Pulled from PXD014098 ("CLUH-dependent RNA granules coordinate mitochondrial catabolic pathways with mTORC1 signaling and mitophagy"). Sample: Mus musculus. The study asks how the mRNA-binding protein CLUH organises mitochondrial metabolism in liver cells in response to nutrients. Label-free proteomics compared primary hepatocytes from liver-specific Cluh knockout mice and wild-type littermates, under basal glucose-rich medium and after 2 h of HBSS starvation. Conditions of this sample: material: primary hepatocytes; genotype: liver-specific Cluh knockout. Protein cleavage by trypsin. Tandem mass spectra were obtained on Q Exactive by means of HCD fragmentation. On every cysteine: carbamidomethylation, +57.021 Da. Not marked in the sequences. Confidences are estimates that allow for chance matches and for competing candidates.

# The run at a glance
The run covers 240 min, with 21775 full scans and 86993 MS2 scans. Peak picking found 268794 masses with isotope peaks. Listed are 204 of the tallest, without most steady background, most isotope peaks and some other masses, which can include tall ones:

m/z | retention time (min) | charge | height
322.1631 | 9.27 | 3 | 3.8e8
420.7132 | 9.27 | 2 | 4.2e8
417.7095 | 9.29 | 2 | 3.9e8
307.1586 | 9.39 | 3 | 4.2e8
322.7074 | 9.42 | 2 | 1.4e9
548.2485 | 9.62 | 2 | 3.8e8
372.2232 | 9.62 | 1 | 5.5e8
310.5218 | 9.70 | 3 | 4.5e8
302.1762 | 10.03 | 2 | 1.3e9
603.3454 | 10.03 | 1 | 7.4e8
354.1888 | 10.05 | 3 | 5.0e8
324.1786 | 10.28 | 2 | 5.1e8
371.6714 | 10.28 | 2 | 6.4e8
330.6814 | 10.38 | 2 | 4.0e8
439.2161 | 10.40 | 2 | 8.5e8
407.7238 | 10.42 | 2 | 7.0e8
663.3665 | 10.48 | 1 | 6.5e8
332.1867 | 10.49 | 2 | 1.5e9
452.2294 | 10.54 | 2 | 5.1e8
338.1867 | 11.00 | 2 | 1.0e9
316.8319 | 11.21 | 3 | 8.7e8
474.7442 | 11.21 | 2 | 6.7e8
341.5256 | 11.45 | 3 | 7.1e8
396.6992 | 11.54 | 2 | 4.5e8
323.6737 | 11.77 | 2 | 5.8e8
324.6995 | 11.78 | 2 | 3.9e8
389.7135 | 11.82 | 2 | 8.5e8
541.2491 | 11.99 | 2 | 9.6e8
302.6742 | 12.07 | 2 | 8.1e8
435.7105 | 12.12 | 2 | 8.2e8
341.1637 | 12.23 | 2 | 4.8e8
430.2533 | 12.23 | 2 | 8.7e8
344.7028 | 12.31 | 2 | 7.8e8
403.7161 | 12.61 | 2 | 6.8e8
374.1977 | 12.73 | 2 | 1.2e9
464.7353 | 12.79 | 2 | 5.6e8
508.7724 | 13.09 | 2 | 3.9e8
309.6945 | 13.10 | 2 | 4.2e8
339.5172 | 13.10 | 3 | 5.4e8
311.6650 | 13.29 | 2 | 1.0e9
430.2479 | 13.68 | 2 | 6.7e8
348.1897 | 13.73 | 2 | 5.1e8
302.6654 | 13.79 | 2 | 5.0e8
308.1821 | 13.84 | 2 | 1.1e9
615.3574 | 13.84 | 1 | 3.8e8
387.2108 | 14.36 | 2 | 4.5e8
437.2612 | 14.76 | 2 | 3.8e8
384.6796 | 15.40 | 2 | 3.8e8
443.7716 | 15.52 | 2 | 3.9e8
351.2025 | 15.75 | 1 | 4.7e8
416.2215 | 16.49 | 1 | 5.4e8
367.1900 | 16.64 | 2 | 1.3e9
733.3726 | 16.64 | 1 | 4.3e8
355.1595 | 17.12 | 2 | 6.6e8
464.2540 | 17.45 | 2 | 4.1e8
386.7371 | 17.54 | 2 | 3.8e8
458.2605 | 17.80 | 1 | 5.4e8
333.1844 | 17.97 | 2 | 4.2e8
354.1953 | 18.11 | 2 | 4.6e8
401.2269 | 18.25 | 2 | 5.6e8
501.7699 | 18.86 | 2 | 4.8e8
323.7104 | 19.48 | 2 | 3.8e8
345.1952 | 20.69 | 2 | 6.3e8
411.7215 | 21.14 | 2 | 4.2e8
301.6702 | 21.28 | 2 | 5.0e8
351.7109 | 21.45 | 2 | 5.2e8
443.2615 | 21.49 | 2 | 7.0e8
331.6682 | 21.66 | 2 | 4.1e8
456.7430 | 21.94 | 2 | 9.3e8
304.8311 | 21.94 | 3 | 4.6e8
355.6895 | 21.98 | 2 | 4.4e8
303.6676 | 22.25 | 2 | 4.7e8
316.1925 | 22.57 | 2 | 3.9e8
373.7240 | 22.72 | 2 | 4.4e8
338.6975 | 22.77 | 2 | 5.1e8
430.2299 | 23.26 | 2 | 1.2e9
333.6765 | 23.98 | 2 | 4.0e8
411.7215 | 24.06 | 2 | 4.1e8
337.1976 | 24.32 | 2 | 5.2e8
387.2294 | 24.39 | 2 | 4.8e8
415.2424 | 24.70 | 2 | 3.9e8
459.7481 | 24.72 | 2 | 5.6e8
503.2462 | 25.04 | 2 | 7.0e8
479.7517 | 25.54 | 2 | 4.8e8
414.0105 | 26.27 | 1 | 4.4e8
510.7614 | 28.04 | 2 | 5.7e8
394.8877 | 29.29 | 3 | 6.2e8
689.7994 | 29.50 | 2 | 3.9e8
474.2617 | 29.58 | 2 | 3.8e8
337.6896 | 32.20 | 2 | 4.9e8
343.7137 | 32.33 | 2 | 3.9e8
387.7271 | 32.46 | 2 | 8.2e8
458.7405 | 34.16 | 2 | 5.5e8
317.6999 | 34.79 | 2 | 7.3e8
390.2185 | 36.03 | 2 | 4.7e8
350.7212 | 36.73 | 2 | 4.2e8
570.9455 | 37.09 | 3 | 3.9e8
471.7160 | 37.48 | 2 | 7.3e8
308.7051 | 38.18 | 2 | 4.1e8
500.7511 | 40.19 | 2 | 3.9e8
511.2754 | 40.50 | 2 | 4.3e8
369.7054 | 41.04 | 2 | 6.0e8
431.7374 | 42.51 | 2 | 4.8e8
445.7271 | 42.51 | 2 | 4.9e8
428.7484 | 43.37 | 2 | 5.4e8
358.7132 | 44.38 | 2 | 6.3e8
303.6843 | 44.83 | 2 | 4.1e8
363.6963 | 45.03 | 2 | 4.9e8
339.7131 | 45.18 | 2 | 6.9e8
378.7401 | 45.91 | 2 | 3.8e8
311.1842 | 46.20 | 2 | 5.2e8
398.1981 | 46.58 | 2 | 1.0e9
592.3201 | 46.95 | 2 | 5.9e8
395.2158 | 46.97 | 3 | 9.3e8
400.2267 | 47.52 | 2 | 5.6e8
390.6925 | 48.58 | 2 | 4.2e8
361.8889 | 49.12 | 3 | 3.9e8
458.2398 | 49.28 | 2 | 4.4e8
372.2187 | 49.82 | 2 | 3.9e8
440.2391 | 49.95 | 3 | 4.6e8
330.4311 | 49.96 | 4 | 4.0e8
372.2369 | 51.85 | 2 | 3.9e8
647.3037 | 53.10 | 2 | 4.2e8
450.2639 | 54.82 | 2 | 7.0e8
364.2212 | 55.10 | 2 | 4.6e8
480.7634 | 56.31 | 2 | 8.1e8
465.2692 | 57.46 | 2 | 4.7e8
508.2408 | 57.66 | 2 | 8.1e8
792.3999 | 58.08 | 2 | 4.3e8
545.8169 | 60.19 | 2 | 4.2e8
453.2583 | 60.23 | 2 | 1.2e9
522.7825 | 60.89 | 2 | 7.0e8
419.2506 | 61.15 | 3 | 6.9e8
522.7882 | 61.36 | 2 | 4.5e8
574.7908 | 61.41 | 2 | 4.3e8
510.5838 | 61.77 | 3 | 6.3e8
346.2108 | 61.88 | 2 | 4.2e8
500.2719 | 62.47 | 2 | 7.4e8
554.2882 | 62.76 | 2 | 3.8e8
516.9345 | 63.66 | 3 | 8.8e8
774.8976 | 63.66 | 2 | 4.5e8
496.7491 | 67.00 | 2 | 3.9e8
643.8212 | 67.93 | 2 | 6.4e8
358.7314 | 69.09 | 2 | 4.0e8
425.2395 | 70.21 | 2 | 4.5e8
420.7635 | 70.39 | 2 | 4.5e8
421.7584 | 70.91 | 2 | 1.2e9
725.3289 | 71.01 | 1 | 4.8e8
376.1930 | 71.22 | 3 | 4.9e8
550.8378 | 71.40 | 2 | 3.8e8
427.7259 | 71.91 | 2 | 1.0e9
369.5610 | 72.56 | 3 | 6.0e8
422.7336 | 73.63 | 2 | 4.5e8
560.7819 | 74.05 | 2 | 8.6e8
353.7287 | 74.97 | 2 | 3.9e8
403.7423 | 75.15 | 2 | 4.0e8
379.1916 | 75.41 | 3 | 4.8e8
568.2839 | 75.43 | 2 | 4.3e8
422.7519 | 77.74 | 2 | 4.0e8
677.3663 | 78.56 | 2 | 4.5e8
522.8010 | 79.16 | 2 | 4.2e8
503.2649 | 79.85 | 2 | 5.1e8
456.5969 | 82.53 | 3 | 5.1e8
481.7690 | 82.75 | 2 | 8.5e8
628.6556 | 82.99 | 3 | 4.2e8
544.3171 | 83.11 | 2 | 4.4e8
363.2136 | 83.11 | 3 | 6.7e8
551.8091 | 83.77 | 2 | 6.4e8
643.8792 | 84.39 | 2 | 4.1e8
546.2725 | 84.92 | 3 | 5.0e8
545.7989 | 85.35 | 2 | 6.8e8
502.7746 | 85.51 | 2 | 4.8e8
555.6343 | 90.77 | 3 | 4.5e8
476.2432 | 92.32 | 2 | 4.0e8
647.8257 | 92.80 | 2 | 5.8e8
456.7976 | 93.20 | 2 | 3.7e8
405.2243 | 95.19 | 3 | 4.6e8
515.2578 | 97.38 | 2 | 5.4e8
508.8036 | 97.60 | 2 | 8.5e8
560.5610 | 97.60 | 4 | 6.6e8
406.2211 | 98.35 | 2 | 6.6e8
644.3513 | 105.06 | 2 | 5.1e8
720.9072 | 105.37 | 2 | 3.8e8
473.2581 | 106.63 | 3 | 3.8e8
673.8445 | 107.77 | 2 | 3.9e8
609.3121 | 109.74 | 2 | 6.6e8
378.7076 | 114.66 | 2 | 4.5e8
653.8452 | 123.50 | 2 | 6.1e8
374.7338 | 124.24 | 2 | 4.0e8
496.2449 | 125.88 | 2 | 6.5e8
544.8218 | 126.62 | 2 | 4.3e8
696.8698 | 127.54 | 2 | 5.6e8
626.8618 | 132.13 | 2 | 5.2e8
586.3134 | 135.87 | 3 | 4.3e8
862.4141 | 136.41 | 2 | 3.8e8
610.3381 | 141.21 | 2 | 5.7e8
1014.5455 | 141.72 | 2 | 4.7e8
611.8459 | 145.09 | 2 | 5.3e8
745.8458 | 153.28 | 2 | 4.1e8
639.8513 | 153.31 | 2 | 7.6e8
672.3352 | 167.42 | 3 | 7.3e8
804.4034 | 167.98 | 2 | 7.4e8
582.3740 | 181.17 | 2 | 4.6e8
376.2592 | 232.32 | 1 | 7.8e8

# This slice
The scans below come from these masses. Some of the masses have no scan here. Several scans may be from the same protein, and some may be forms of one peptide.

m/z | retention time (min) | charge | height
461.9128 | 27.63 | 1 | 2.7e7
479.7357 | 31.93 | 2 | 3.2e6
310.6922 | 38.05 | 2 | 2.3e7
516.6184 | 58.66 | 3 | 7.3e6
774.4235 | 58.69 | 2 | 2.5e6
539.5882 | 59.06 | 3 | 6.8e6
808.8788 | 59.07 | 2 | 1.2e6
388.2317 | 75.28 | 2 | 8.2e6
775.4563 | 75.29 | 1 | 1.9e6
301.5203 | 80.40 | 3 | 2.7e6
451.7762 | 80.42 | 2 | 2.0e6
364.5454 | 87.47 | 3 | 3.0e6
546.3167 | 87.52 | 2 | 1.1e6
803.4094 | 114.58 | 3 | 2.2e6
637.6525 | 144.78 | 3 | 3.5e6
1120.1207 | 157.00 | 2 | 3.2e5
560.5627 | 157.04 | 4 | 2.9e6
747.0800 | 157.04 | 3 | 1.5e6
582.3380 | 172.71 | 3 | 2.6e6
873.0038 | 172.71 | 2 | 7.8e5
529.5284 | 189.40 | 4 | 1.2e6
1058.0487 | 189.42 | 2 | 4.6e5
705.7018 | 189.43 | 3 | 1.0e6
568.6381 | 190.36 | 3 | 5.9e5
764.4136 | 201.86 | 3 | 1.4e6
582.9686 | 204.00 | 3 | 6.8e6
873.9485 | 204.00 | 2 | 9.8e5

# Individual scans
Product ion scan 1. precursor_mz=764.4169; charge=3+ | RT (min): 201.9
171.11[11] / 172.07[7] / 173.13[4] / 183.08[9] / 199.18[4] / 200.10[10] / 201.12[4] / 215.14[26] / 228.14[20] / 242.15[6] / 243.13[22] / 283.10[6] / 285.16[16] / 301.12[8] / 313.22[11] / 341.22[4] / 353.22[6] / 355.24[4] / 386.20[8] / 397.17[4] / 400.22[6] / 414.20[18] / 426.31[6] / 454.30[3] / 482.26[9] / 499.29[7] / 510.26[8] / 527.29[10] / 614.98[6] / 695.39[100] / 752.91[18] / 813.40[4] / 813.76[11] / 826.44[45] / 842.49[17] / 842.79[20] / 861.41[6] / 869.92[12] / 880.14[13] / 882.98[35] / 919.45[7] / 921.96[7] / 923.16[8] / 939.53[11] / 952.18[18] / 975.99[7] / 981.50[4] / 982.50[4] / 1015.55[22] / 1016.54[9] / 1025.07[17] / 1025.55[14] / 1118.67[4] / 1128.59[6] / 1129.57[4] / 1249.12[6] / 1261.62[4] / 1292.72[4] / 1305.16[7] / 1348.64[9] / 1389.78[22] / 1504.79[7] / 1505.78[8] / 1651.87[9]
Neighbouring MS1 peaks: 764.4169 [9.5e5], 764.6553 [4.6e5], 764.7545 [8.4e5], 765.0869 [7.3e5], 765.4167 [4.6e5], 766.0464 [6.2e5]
First choice: IEGNLIFDPSSYLPRESLLK
ID confidence: fairly confident
Runners-up: none
Protein: Apolipoprotein B-100 (Apob, E9Q414)
Annotated peaks: 1118.67 = y9, 1292.72 = y11 +SS, 1389.78 = y12 +P, 695.39 = y12 2+, 1504.79 = y13 +D, 752.91 = y13 2+, 1651.87 = y14 +F, 826.44 = y14 2+, 882.98 = y15 2+ +I, 939.53 = y16 2+ +L, 1025.07 = y18 2+ +GN, 243.13 = b2 +IE, 414.20 = b4 +GN, 527.29 = b5 +L, 1016.54 = b18 2+, 397.17 = b4-NH3, 510.26 = b5-NH3, 981.50 = b9-H2O, 982.50 = b9-NH3, 215.14 = a2, 386.20 = a4, 499.29 = a5, 172.07 = GN internal, 173.13 = SL-CO internal, 201.12 = SL internal, 228.14 = NL internal, 283.10 = EGN-H2O internal, 285.16 = GNL internal, 301.12 = EGN internal, 341.22 = NLI internal, 1505.78 = y13 iso1

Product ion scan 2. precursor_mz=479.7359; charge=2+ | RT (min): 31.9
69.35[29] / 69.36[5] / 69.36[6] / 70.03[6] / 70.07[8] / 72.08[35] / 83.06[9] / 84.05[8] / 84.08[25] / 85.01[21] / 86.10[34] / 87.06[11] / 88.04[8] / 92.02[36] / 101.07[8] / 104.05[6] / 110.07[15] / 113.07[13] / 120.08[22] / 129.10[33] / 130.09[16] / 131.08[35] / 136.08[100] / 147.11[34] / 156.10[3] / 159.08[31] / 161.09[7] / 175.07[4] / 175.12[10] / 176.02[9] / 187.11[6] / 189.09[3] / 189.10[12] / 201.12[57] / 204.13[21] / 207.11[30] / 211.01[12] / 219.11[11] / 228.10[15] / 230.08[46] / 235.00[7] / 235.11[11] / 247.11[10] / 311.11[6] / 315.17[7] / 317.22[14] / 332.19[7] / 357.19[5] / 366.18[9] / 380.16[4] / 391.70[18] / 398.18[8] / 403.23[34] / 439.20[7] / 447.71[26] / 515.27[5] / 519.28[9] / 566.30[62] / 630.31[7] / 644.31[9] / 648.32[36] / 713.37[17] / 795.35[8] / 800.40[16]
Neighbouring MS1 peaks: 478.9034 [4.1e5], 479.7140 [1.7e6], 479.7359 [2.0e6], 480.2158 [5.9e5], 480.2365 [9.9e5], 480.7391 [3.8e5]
First choice: ASSFYAQGK
ID confidence: confident
Runners-up: none
Protein: Apolipoprotein B-100 (Apob, E9Q414)
Annotated peaks: 147.11 = y1 +K, 204.13 = y2 +G, 332.19 = y3 +Q, 403.23 = y4 +A, 566.30 = y5 +Y, 713.37 = y6 +F, 357.19 = y6 2+, 800.40 = y7 +S, 159.08 = b2 +AS, 129.10 = y1-H2O, 130.09 = y1-NH3, 187.11 = y2-NH3, 315.17 = y3-NH3, 391.70 = y7-H2O 2+, 228.10 = b3-H2O, 131.08 = a2, 84.05 = Imm-Q-NH3, 84.08 = Imm-K-NH3, 101.07 = Imm-Q, 120.08 = Imm-F, 136.08 = Imm-Y
Likely interfering peptide: YM(ox)ESDGIK (2+), giving 311.11 = b2, 317.22 = y3, 519.28 = y5, 648.32 = y6, 795.35 = y7

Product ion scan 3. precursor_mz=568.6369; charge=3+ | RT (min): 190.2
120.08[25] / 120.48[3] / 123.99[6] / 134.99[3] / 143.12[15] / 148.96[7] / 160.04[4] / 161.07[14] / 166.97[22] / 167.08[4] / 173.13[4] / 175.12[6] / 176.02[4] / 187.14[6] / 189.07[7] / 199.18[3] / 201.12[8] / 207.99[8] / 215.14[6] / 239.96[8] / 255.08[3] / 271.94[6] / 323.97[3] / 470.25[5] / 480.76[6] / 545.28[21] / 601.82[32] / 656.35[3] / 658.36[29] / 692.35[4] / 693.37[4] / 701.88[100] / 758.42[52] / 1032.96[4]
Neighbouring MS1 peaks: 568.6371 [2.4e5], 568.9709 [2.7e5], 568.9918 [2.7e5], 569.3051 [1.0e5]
First choice: GMISLLEAMRGELQR
ID confidence: confident
Runners-up: none
Protein: Apolipoprotein B-100 (Apob, E9Q414)
Annotated peaks: 175.12 = y1 +R, 480.76 = y8 2+, 545.28 = y9 2+ +E, 601.82 = y10 2+ +L, 658.36 = y11 2+ +L, 701.88 = y12 2+ +S, 189.07 = b2 +GM, 693.37 = y12-NH3 2+, 692.35 = b13-H2O 2+, 161.07 = a2, 173.13 = IS-CO internal, 201.12 = IS internal

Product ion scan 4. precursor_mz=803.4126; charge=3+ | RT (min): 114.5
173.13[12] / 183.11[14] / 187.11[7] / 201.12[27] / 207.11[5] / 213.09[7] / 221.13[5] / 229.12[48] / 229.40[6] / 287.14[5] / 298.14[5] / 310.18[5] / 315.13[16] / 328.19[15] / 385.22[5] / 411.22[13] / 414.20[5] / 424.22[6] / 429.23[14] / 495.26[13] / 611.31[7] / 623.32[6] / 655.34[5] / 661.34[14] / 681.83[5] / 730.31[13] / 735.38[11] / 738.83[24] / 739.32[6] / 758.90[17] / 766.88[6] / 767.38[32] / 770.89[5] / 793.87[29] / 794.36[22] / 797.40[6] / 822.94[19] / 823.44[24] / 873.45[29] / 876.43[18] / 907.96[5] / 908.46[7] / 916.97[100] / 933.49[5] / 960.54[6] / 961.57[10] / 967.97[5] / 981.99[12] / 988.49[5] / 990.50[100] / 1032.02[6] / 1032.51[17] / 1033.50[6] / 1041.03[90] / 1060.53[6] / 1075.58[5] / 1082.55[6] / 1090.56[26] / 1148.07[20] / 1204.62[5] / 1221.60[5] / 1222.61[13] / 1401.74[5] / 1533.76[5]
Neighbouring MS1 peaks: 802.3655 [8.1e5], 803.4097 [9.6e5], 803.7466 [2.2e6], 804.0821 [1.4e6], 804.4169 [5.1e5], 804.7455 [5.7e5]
First choice: LDVTFSTQSALLRSEHQANYK
ID confidence: confident
Runners-up: none
Protein: Apolipoprotein B-100 (Apob, E9Q414)
Annotated peaks: 310.18 = y2 +YK, 424.22 = y3 +N, 495.26 = y4 +A, 623.32 = y5 +Q, 758.90 = y13 2+, 873.45 = y15 2+ +TQ, 916.97 = y16 2+ +S, 990.50 = y17 2+ +F, 1041.03 = y18 2+ +T, 1090.56 = y19 2+ +V, 1148.07 = y20 2+ +D, 229.12 = b2 +LD, 328.19 = b3 +V, 429.23 = b4 +T, 907.96 = y16-H2O 2+, 908.46 = y16-NH3 2+, 981.99 = y17-NH3 2+, 1032.02 = y18-H2O 2+, 411.22 = b4-H2O, 1032.51 = b10-H2O, 201.12 = a2, 1204.62 = p 2+, 287.14 = QSA internal

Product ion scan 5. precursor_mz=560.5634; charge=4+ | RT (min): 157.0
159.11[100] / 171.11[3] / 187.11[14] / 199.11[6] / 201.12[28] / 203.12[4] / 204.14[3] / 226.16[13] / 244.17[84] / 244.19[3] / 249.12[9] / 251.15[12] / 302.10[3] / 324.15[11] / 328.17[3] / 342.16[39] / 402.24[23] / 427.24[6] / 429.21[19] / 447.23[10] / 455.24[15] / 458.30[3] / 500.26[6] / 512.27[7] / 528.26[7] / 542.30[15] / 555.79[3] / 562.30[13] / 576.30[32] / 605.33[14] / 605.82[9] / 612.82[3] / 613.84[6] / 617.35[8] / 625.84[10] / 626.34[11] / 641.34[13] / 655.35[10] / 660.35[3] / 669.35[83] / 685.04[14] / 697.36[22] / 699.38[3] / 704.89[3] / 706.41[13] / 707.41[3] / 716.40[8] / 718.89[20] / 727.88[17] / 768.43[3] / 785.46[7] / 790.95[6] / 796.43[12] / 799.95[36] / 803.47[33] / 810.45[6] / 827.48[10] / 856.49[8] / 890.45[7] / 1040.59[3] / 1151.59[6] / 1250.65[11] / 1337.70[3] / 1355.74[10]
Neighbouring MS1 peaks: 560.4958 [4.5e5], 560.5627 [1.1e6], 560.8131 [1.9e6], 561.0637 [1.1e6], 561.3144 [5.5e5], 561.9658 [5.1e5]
First choice: SVGFHLPSREVQVPTFTIPK
ID confidence: confident
Runners-up: none
Protein: Apolipoprotein B-100 (Apob, E9Q414)
Annotated peaks: 244.17 = y2 +PK, 458.30 = y4 +TI, 706.41 = y6 +TF, 803.47 = y7 +P, 402.24 = y7 2+, 799.95 = y14 2+, 856.49 = y15 2+ +L, 685.04 = y18 3+ +GFH, 187.11 = b2 +SV, 528.26 = b5 +GFH, 641.34 = b6 +L, 555.79 = b10 2+, 605.33 = b11 2+ +V, 1337.70 = b12 +Q, 669.35 = b12 2+, 718.89 = b13 2+ +V, 226.16 = y2-H2O, 785.46 = y7-H2O, 790.95 = y14-H2O 2+, 660.35 = b12-H2O 2+, 159.11 = a2, 500.26 = a5, 171.11 = PT-CO internal, 199.11 = PT internal, 249.12 = TF internal, 251.15 = HL internal, 342.16 = GFH internal, 447.23 = PTFT internal, 455.24 = GFHL internal, 697.36 = PSREVQ internal

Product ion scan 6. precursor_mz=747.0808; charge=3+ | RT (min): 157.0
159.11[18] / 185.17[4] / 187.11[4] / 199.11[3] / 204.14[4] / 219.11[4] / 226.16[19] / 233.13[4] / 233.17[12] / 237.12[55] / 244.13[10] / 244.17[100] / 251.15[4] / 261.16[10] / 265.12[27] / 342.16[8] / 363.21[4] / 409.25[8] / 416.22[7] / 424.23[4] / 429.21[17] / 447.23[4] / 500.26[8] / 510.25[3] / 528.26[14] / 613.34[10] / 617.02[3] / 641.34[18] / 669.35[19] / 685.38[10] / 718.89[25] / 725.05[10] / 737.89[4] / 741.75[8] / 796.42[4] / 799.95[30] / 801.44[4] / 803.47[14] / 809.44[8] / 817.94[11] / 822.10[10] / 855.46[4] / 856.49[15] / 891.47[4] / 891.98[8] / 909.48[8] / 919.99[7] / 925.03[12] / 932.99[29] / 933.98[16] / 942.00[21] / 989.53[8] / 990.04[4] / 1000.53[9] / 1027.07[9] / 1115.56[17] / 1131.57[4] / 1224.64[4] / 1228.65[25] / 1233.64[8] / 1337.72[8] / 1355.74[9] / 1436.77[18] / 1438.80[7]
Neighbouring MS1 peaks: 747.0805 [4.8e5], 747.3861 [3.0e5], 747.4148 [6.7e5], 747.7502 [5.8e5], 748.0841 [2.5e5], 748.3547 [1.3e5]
Same neutral mass as scan 5, in a different charge state and at about the same time. Shared peaks include that scan's b6, b12, b12 2+, b13 2+, y2, y7, y14 2+ and y15 2+.
First choice: SVGFHLPSREVQVPTFTIPK
ID confidence: confident
Runners-up: none
Protein: Apolipoprotein B-100 (Apob, E9Q414)
Annotated peaks: 244.17 = y2 +PK, 803.47 = y7, 799.95 = y14 2+, 856.49 = y15 2+ +L, 925.03 = y16 2+ +H, 1027.07 = y18 2+ +GF, 187.11 = b2 +SV, 244.13 = b3 +G, 528.26 = b5 +FH, 641.34 = b6 +L, 1337.72 = b12, 669.35 = b12 2+, 1436.77 = b13 +V, 718.89 = b13 2+, 817.94 = b15 2+ +PT, 891.47 = b16 2+ +F, 942.00 = b17 2+ +T, 226.16 = y2-H2O, 510.25 = b5-H2O, 809.44 = b15-NH3 2+, 932.99 = b17-H2O 2+, 989.53 = b18-H2O 2+, 159.11 = a2, 500.26 = a5, 613.34 = a6, 199.11 = PT internal, 251.15 = HL internal, 342.16 = GFH internal, 447.23 = PTFT internal

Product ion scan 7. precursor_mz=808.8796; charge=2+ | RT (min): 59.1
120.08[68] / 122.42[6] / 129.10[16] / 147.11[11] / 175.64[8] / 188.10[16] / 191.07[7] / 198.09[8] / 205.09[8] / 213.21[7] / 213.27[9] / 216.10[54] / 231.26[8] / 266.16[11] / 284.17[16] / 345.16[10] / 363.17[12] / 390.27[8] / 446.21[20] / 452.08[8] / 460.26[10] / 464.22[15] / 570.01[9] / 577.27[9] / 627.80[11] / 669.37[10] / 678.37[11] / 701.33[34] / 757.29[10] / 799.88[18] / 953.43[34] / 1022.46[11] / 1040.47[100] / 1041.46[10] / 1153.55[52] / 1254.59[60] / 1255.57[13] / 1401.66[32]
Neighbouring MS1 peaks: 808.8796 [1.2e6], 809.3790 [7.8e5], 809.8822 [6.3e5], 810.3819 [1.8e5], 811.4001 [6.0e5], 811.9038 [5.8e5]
First choice: NTFTLSCDGSLHHK
ID confidence: confident
Runners-up: none
Protein: Apolipoprotein B-100 (Apob, E9Q414)
Annotated peaks: 147.11 = y1 +K, 284.17 = y2 +H, 678.37 = y6, 953.43 = y8 +CD, 1040.47 = y9 +S, 1153.55 = y10 +L, 577.27 = y10 2+, 1254.59 = y11 +T, 627.80 = y11 2+, 1401.66 = y12 +F, 701.33 = y12 2+, 216.10 = b2 +NT, 363.17 = b3 +F, 464.22 = b4 +T, 129.10 = y1-H2O, 266.16 = y2-H2O, 1022.46 = y9-H2O, 198.09 = b2-H2O, 345.16 = b3-H2O, 446.21 = b4-H2O, 188.10 = a2, 799.88 = p-H2O 2+, 120.08 = Imm-F

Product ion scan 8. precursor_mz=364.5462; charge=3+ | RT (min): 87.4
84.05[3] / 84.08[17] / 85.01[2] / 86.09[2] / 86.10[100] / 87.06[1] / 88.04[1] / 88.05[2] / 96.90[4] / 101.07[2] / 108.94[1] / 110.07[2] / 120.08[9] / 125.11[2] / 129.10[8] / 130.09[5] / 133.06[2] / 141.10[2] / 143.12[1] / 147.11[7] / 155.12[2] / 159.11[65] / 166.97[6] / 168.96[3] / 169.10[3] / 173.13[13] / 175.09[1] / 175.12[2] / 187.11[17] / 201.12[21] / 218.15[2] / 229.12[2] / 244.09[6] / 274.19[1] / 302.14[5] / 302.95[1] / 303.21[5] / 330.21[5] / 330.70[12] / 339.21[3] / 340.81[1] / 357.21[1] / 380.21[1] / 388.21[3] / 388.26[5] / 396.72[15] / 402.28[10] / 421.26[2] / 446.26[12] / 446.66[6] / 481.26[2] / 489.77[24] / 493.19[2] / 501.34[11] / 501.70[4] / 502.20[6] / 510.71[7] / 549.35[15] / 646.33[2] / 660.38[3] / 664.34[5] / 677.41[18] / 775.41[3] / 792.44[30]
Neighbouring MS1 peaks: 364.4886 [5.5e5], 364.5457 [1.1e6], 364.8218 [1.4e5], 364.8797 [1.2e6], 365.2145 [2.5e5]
First choice: LSVDQFVRK
ID confidence: confident
Runners-up: none
Protein: Apolipoprotein B-100 (Apob, E9Q414)
Annotated peaks: 147.11 = y1 +K, 303.21 = y2 +R, 402.28 = y3 +V, 549.35 = y4 +F, 677.41 = y5 +Q, 339.21 = y5 2+, 792.44 = y6 +D, 396.72 = y6 2+, 446.26 = y7 2+ +V, 489.77 = y8 2+ +S, 201.12 = b2 +LS, 129.10 = y1-H2O, 130.09 = y1-NH3, 660.38 = y5-NH3, 330.70 = y5-NH3 2+, 775.41 = y6-NH3, 388.21 = y6-NH3 2+, 481.26 = y8-NH3 2+, 173.13 = a2, 159.11 = SV-CO internal, 169.10 = SV-H2O internal, 187.11 = SV internal, 244.09 = DQ internal, 302.14 = SVD internal, 84.05 = Imm-Q-NH3, 84.08 = Imm-K-NH3, 86.10 = Imm-L/I, 88.04 = Imm-D, 101.07 = Imm-Q, 120.08 = Imm-F

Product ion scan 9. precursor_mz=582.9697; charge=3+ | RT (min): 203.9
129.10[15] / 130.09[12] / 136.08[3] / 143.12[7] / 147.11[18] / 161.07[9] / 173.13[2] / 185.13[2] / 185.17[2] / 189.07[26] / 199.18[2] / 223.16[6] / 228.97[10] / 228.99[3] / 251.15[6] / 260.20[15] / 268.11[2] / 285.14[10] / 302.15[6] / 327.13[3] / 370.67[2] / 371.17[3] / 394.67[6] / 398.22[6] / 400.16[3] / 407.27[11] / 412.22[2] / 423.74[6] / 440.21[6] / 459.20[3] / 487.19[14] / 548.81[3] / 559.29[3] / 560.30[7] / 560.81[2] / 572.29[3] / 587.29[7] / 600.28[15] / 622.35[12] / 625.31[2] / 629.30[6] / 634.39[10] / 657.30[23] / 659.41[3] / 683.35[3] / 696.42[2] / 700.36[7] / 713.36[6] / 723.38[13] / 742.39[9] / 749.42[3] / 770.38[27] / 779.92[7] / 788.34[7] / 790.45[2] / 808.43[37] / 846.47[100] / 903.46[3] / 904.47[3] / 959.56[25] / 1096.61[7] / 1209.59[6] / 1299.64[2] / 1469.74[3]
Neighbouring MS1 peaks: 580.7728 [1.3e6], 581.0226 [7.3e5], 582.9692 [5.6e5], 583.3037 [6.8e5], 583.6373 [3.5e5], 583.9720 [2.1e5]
First choice: MGLSDFHIPDNLFLK
ID confidence: confident
Runners-up: none
Protein: Apolipoprotein B-100 (Apob, E9Q414)
Annotated peaks: 147.11 = y1 +K, 260.20 = y2 +L, 407.27 = y3 +F, 634.39 = y5 +NL, 749.42 = y6 +D, 846.47 = y7 +P, 423.74 = y7 2+, 959.56 = y8 +I, 1096.61 = y9 +H, 548.81 = y9 2+, 622.35 = y10 2+ +F, 723.38 = y12 2+ +SD, 779.92 = y13 2+ +L, 808.43 = y14 2+ +G, 189.07 = b2 +MG, 302.15 = b3 +L, 788.34 = b7, 394.67 = b7 2+, 129.10 = y1-H2O, 130.09 = y1-NH3, 371.17 = b4-H2O, 161.07 = a2, 223.16 = HI-CO internal, 251.15 = HI internal, 285.14 = FH internal, 327.13 = PDN internal, 398.22 = FHI internal, 400.16 = DFH internal, 440.21 = IPDN internal, 487.19 = SDFH internal, 587.29 = PDNLF internal

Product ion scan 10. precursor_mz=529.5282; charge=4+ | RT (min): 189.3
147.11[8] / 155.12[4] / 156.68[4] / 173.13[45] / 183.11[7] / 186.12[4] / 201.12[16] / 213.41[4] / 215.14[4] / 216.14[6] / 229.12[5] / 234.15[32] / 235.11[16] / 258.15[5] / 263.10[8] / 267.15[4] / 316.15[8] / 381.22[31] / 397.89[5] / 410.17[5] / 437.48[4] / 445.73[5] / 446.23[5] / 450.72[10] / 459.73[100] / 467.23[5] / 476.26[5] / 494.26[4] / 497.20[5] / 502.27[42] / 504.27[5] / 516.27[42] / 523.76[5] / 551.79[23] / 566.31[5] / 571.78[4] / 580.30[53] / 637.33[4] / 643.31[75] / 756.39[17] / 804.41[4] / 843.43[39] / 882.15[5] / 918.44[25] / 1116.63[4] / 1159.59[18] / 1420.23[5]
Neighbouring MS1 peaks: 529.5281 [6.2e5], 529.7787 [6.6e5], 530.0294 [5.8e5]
First choice: LDHTHSLNIAGLSLDFFSK
ID confidence: confident
Runners-up: none
Protein: Apolipoprotein B-100 (Apob, E9Q414)
Annotated peaks: 147.11 = y1 +K, 234.15 = y2 +S, 381.22 = y3 +F, 643.31 = y5 +DF, 756.39 = y6 +L, 843.43 = y7 +S, 229.12 = b2 +LD, 467.23 = b4 +HT, 804.41 = b7 +HSL, 918.44 = b8 +N, 459.73 = b8 2+, 516.27 = b9 2+ +I, 551.79 = b10 2+ +A, 1159.59 = b11 +G, 580.30 = b11 2+, 216.14 = y2-H2O, 450.72 = b8-H2O 2+, 571.78 = b11-NH3 2+, 201.12 = a2, 235.11 = FS internal, 258.15 = GLS internal, 263.10 = DF internal, 316.15 = SLD internal, 410.17 = DFF internal, 497.20 = DFFS internal

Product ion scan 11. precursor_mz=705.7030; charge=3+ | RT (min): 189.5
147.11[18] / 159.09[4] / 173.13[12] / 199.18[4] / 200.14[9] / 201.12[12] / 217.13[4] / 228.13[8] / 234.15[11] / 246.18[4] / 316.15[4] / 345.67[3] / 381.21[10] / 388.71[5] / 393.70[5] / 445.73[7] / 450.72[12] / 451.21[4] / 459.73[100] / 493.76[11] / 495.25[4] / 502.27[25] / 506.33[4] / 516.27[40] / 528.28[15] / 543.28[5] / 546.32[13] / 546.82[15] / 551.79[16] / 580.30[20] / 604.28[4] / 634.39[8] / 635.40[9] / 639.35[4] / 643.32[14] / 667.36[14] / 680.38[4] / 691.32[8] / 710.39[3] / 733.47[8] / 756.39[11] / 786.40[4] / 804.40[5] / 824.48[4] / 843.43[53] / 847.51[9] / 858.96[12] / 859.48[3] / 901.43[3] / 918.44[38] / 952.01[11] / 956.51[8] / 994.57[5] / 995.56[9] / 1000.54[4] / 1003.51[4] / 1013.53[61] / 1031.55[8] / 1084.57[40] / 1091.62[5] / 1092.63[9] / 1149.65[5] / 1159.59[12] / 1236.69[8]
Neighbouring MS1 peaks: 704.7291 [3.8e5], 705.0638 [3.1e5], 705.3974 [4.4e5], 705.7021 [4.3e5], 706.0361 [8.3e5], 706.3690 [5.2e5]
The same neutral mass as scan 10, in a different charge state and at about the same time. The peaks in common include scan 10's b11, b11 2+, y1, y2, y3, y5, y6 and y7.
First choice: LDHTHSLNIAGLSLDFFSK
ID confidence: confident
Runners-up: none
Protein: Apolipoprotein B-100 (Apob, E9Q414)
Annotated peaks: 147.11 = y1 +K, 234.15 = y2 +S, 381.21 = y3 +F, 528.28 = y4 +F, 643.32 = y5 +D, 756.39 = y6 +L, 843.43 = y7 +S, 956.51 = y8 +L, 1013.53 = y9 +G, 1084.57 = y10 +A, 604.28 = b5, 691.32 = b6 +S, 804.40 = b7 +L, 918.44 = b8 +N, 459.73 = b8 2+, 516.27 = b9 2+ +I, 551.79 = b10 2+ +A, 1159.59 = b11 +G, 580.30 = b11 2+, 786.40 = b7-H2O, 393.70 = b7-H2O 2+, 901.43 = b8-NH3, 450.72 = b8-H2O 2+, 451.21 = b8-NH3 2+, 543.28 = b10-NH3 2+, 201.12 = a2, 200.14 = LN-CO internal, 228.13 = LN internal, 316.15 = SLD internal

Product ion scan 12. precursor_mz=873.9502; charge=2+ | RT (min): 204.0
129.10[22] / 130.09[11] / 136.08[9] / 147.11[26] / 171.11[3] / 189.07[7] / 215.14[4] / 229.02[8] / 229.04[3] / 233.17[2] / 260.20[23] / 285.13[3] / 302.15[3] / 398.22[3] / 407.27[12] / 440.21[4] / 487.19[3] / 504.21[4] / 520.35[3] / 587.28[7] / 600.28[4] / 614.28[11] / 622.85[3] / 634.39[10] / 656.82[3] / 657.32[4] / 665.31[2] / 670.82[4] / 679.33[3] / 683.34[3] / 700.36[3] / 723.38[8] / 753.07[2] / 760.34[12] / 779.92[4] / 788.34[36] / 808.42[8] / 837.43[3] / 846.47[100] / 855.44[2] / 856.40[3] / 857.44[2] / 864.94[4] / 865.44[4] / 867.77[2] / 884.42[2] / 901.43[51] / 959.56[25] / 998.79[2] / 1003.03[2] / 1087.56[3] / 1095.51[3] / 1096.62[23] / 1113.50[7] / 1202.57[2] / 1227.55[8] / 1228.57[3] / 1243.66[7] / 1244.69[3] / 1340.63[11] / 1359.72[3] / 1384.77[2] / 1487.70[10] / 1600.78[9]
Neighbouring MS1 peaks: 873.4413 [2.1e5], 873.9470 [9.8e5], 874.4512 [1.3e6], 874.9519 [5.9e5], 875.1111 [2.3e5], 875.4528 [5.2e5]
The same neutral mass as scan 9, in a different charge state and at about the same time. The peaks in common include scan 9's y3, y5, y7, y8, y9, y12 2+, y13 2+ and y14 2+.
First choice: MGLSDFHIPDNLFLK
ID confidence: confident
Runners-up: none
Protein: Apolipoprotein B-100 (Apob, E9Q414)
Annotated peaks: 147.11 = y1 +K, 260.20 = y2 +L, 407.27 = y3 +F, 520.35 = y4 +L, 634.39 = y5 +N, 846.47 = y7 +PD, 959.56 = y8 +I, 1096.62 = y9 +H, 723.38 = y12 2+ +SDF, 779.92 = y13 2+ +L, 808.42 = y14 2+ +G, 189.07 = b2 +MG, 302.15 = b3 +L, 504.21 = b5 +SD, 788.34 = b7 +FH, 901.43 = b8 +I, 1113.50 = b10 +PD, 1227.55 = b11 +N, 614.28 = b11 2+, 1340.63 = b12 +L, 670.82 = b12 2+, 1487.70 = b13 +F, 1600.78 = b14 +L, 129.10 = y1-H2O, 130.09 = y1-NH3, 864.94 = p-H2O 2+, 865.44 = p-NH3 2+, 171.11 = GL internal, 285.13 = FH internal, 398.22 = FHI internal, 440.21 = IPDN internal, 487.19 = SDFH internal, 587.28 = PDNLF internal, 700.36 = PDNLFL internal

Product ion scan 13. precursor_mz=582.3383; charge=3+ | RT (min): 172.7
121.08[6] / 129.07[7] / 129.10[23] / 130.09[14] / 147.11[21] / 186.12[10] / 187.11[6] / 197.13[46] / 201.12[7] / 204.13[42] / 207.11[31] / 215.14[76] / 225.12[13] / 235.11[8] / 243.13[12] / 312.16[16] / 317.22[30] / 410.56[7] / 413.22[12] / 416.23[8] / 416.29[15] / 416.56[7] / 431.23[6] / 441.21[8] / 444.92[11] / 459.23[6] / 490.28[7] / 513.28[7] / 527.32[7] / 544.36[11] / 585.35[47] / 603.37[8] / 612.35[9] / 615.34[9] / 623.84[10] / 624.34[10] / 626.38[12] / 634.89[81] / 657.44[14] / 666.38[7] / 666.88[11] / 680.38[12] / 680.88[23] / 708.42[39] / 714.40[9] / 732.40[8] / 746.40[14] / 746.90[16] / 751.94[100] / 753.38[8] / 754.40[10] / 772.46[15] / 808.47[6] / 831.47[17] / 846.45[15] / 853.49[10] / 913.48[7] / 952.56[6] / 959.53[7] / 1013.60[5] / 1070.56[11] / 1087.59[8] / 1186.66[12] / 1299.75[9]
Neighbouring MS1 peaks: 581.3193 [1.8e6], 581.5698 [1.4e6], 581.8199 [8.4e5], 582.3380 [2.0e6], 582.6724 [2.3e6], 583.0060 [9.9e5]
First choice: ELSFVRLQDLQVLGK
ID confidence: confident
Runners-up: none
Protein: Apolipoprotein B-100 (Apob, E9Q414)
Annotated peaks: 147.11 = y1 +K, 204.13 = y2 +G, 317.22 = y3 +L, 416.29 = y4 +V, 772.46 = y7 +DLQ, 1013.60 = y9 +LQ, 585.35 = y10 2+ +R, 634.89 = y11 2+ +V, 708.42 = y12 2+ +F, 751.94 = y13 2+ +S, 808.47 = y14 2+ +L, 243.13 = b2 +EL, 732.40 = b6, 129.10 = y1-H2O, 130.09 = y1-NH3, 186.12 = y2-H2O, 187.11 = y2-NH3, 527.32 = y5-NH3, 626.38 = y11-NH3 2+, 225.12 = b2-H2O, 312.16 = b3-H2O, 459.23 = b4-H2O, 714.40 = b6-H2O, 1070.56 = b9-H2O, 215.14 = a2, 201.12 = LS internal, 207.11 = SF-CO internal, 235.11 = SF internal, 513.28 = RLQD internal

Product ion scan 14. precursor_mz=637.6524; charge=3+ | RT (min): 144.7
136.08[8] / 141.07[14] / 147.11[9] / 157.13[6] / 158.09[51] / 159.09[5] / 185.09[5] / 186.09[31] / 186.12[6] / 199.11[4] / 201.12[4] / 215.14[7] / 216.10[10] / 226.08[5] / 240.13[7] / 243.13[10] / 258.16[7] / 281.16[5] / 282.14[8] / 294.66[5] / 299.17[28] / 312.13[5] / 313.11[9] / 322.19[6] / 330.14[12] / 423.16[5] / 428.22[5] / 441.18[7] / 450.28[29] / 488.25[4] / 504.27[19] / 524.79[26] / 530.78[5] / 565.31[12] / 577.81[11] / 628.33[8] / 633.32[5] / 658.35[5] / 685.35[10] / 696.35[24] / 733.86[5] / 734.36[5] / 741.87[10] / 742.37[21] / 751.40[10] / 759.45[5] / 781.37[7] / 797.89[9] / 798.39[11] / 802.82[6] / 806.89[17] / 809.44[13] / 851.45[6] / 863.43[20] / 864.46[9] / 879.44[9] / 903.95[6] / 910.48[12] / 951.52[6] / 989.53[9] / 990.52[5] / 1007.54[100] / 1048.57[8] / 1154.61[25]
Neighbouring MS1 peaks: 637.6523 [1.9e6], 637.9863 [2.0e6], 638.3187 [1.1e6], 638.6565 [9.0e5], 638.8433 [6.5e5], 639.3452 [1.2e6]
First choice: NALENSQFPTIMDFRK
ID confidence: confident
Runners-up: none
Protein: Apolipoprotein B-100 (Apob, E9Q414)
Annotated peaks: 147.11 = y1 +K, 450.28 = y3 +FR, 565.31 = y4 +D, 696.35 = y5 +M, 809.44 = y6 +I, 910.48 = y7 +T, 1007.54 = y8 +P, 504.27 = y8 2+, 1154.61 = y9 +F, 577.81 = y9 2+, 685.35 = y11 2+ +SQ, 742.37 = y12 2+ +N, 806.89 = y13 2+ +E, 863.43 = y14 2+ +L, 186.09 = b2 +NA, 299.17 = b3 +L, 428.22 = b4 +E, 989.53 = y8-H2O, 633.32 = y10-NH3 2+, 733.86 = y12-NH3 2+, 797.89 = y13-H2O 2+, 798.39 = y13-NH3 2+, 281.16 = b3-H2O, 282.14 = b3-NH3, 158.09 = a2, 199.11 = PT internal, 215.14 = TI internal, 216.10 = SQ internal, 243.13 = LE internal, 312.13 = NSQ-H2O internal, 330.14 = NSQ internal, 159.09 = a2 iso1, 734.36 = y12-NH3 2+ iso1

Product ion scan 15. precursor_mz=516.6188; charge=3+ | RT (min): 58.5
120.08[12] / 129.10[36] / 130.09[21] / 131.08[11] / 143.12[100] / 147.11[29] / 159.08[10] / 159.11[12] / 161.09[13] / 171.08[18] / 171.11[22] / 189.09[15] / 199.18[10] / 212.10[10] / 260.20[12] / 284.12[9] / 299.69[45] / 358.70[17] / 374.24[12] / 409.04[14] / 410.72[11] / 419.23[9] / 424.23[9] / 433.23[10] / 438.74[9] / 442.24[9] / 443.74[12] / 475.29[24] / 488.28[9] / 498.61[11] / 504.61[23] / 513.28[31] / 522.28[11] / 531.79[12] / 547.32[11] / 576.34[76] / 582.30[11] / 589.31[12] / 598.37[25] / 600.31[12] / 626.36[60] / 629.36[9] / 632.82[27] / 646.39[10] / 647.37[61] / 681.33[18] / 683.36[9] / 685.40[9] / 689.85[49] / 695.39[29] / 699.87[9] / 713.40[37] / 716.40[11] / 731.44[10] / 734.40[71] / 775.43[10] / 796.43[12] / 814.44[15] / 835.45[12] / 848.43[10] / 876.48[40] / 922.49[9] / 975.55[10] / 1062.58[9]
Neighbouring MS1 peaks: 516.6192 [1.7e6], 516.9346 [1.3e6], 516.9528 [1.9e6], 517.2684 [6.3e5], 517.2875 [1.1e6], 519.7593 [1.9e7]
First choice: IARDGLSTSATTNLK
ID confidence: confident
Runners-up: none
Protein: Apolipoprotein B-100 (Apob, E9Q414)
Annotated peaks: 147.11 = y1 +K, 260.20 = y2 +L, 374.24 = y3 +N, 475.29 = y4 +T, 576.34 = y5 +T, 647.37 = y6 +A, 734.40 = y7 +S, 835.45 = y8 +T, 922.49 = y9 +S, 513.28 = b5, 626.36 = b6 +L, 713.40 = b7 +S, 814.44 = b8 +T, 129.10 = y1-H2O, 130.09 = y1-NH3, 629.36 = y6-H2O, 716.40 = y7-H2O, 358.70 = y7-H2O 2+, 695.39 = b7-H2O, 796.43 = b8-H2O, 442.24 = b9-H2O 2+, 598.37 = a6, 685.40 = a7, 131.08 = SA-CO internal, 159.08 = SA internal, 161.09 = ST-CO internal, 171.08 = ST-H2O internal, 189.09 = ST internal
Likely interfering peptide: GLNSDSVTEETLRK (3+), giving 171.11 = b2, 646.39 = y5, 775.43 = y6, 876.48 = y7, 975.55 = y8, 1062.58 = y9

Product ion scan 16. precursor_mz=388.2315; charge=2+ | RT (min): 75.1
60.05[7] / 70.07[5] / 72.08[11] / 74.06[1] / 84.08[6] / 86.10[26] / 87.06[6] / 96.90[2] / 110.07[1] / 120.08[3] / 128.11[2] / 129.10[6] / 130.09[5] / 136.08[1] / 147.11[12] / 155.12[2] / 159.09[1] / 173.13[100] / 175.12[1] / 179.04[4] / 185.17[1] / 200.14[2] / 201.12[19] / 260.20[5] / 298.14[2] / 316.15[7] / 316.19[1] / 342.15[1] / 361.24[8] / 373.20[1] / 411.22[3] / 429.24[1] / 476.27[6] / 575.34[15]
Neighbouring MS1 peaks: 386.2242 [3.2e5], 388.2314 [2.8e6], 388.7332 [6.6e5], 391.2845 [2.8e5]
First choice: SLVDTLK
ID confidence: fairly confident
Runners-up: none
Protein: Apolipoprotein B-100 (Apob, E9Q414) (or a close relative)
Annotated peaks: 147.11 = y1 +K, 260.20 = y2 +L, 361.24 = y3 +T, 476.27 = y4 +D, 575.34 = y5 +V, 201.12 = b2 +SL, 129.10 = y1-H2O, 130.09 = y1-NH3, 60.05 = a1, 173.13 = a2, 298.14 = VDT-H2O internal, 316.15 = VDT internal, 429.24 = LVDT internal, 72.08 = Imm-V, 74.06 = Imm-T, 84.08 = Imm-K-NH3, 86.10 = Imm-L/I

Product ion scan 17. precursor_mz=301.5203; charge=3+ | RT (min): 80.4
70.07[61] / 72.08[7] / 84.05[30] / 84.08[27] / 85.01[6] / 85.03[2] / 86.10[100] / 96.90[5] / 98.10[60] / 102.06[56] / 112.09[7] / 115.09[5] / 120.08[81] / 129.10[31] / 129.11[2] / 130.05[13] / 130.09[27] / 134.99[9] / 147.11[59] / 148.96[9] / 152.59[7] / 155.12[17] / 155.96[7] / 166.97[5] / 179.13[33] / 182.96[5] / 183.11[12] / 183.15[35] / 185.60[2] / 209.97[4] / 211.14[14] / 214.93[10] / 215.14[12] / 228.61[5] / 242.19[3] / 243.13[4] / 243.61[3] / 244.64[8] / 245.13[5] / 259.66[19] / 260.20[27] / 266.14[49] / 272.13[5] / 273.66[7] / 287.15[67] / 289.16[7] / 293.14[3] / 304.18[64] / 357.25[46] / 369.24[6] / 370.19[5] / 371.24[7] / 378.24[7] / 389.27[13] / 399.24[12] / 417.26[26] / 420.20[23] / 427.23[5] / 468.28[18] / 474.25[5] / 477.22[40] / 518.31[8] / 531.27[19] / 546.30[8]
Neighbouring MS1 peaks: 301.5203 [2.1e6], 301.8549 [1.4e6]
First choice: FRLEPLK
ID confidence: confident
Runners-up: none
Protein: Apolipoprotein B-100 (Apob, E9Q414)
Annotated peaks: 147.11 = y1 +K, 260.20 = y2 +L, 357.25 = y3 +P, 179.13 = y3 2+, 378.24 = y6 2+ +RLE, 304.18 = b2 +FR, 152.59 = b2 2+, 417.26 = b3 +L, 546.30 = b4 +E, 273.66 = b4 2+, 129.10 = y1-H2O, 130.09 = y1-NH3, 242.19 = y2-H2O, 468.28 = y4-H2O, 369.24 = y6-H2O 2+, 287.15 = b2-NH3, 389.27 = a3, 518.31 = a4, 183.15 = PL-CO internal, 211.14 = PL internal, 215.14 = LE-CO internal, 243.13 = LE internal, 399.24 = RLE internal, 70.07 = Imm-P, 84.05 = Imm-E-H2O, 84.08 = Imm-K-NH3, 86.10 = Imm-L/I, 102.06 = Imm-E, 112.09 = Imm-R-NH3, 120.08 = Imm-F

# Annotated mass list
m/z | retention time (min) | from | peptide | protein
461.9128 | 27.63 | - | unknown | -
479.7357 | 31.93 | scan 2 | ASSFYAQGK | Apob
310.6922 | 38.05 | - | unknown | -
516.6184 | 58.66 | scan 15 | IARDGLSTSATTNLK | Apob
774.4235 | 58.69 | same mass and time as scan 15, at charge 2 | IARDGLSTSATTNLK | Apob
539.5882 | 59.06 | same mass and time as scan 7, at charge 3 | NTFTLSCDGSLHHK | Apob
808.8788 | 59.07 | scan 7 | NTFTLSCDGSLHHK | Apob
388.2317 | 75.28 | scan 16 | SLVDTLK | Apob (or a close relative)
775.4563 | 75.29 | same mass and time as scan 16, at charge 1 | SLVDTLK | Apob (or a close relative)
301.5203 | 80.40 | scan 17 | FRLEPLK | Apob
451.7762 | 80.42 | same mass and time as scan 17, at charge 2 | FRLEPLK | Apob
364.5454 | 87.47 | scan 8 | LSVDQFVRK | Apob
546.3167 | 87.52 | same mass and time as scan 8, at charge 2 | LSVDQFVRK | Apob
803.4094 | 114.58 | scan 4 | LDVTFSTQSALLRSEHQANYK | Apob
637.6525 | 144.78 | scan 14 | NALENSQFPTIMDFRK | Apob
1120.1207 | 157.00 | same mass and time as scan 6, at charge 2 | SVGFHLPSREVQVPTFTIPK | Apob
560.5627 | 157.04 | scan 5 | SVGFHLPSREVQVPTFTIPK | Apob
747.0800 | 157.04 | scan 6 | SVGFHLPSREVQVPTFTIPK | Apob
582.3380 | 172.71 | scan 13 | ELSFVRLQDLQVLGK | Apob
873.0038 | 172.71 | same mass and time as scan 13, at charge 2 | ELSFVRLQDLQVLGK | Apob
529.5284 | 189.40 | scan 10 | LDHTHSLNIAGLSLDFFSK | Apob
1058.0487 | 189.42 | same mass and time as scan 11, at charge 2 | LDHTHSLNIAGLSLDFFSK | Apob
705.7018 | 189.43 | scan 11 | LDHTHSLNIAGLSLDFFSK | Apob
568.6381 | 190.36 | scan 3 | GMISLLEAMRGELQR | Apob
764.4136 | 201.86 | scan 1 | IEGNLIFDPSSYLPRESLLK | Apob
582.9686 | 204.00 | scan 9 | MGLSDFHIPDNLFLK | Apob
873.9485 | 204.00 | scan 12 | MGLSDFHIPDNLFLK | Apob

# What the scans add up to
- Scans 1, 2, 3, 4, 5, 6, 7, 8, 9, 10, 11, 12, 13, 14, 15, 16 and 17: 14 peptides of Apolipoprotein B-100 (Apob, E9Q414). These scans cover residues 617-632, 655-674, 783-797, 1028-1034, 1266-1280, 1325-1344, 1416-1429, 1492-1500, 1587-1607, 1647-1661, 1751-1769, 1814-1820 and 2086-2109 of its 4505 residues. 1 of the peptides could also come from a close relative.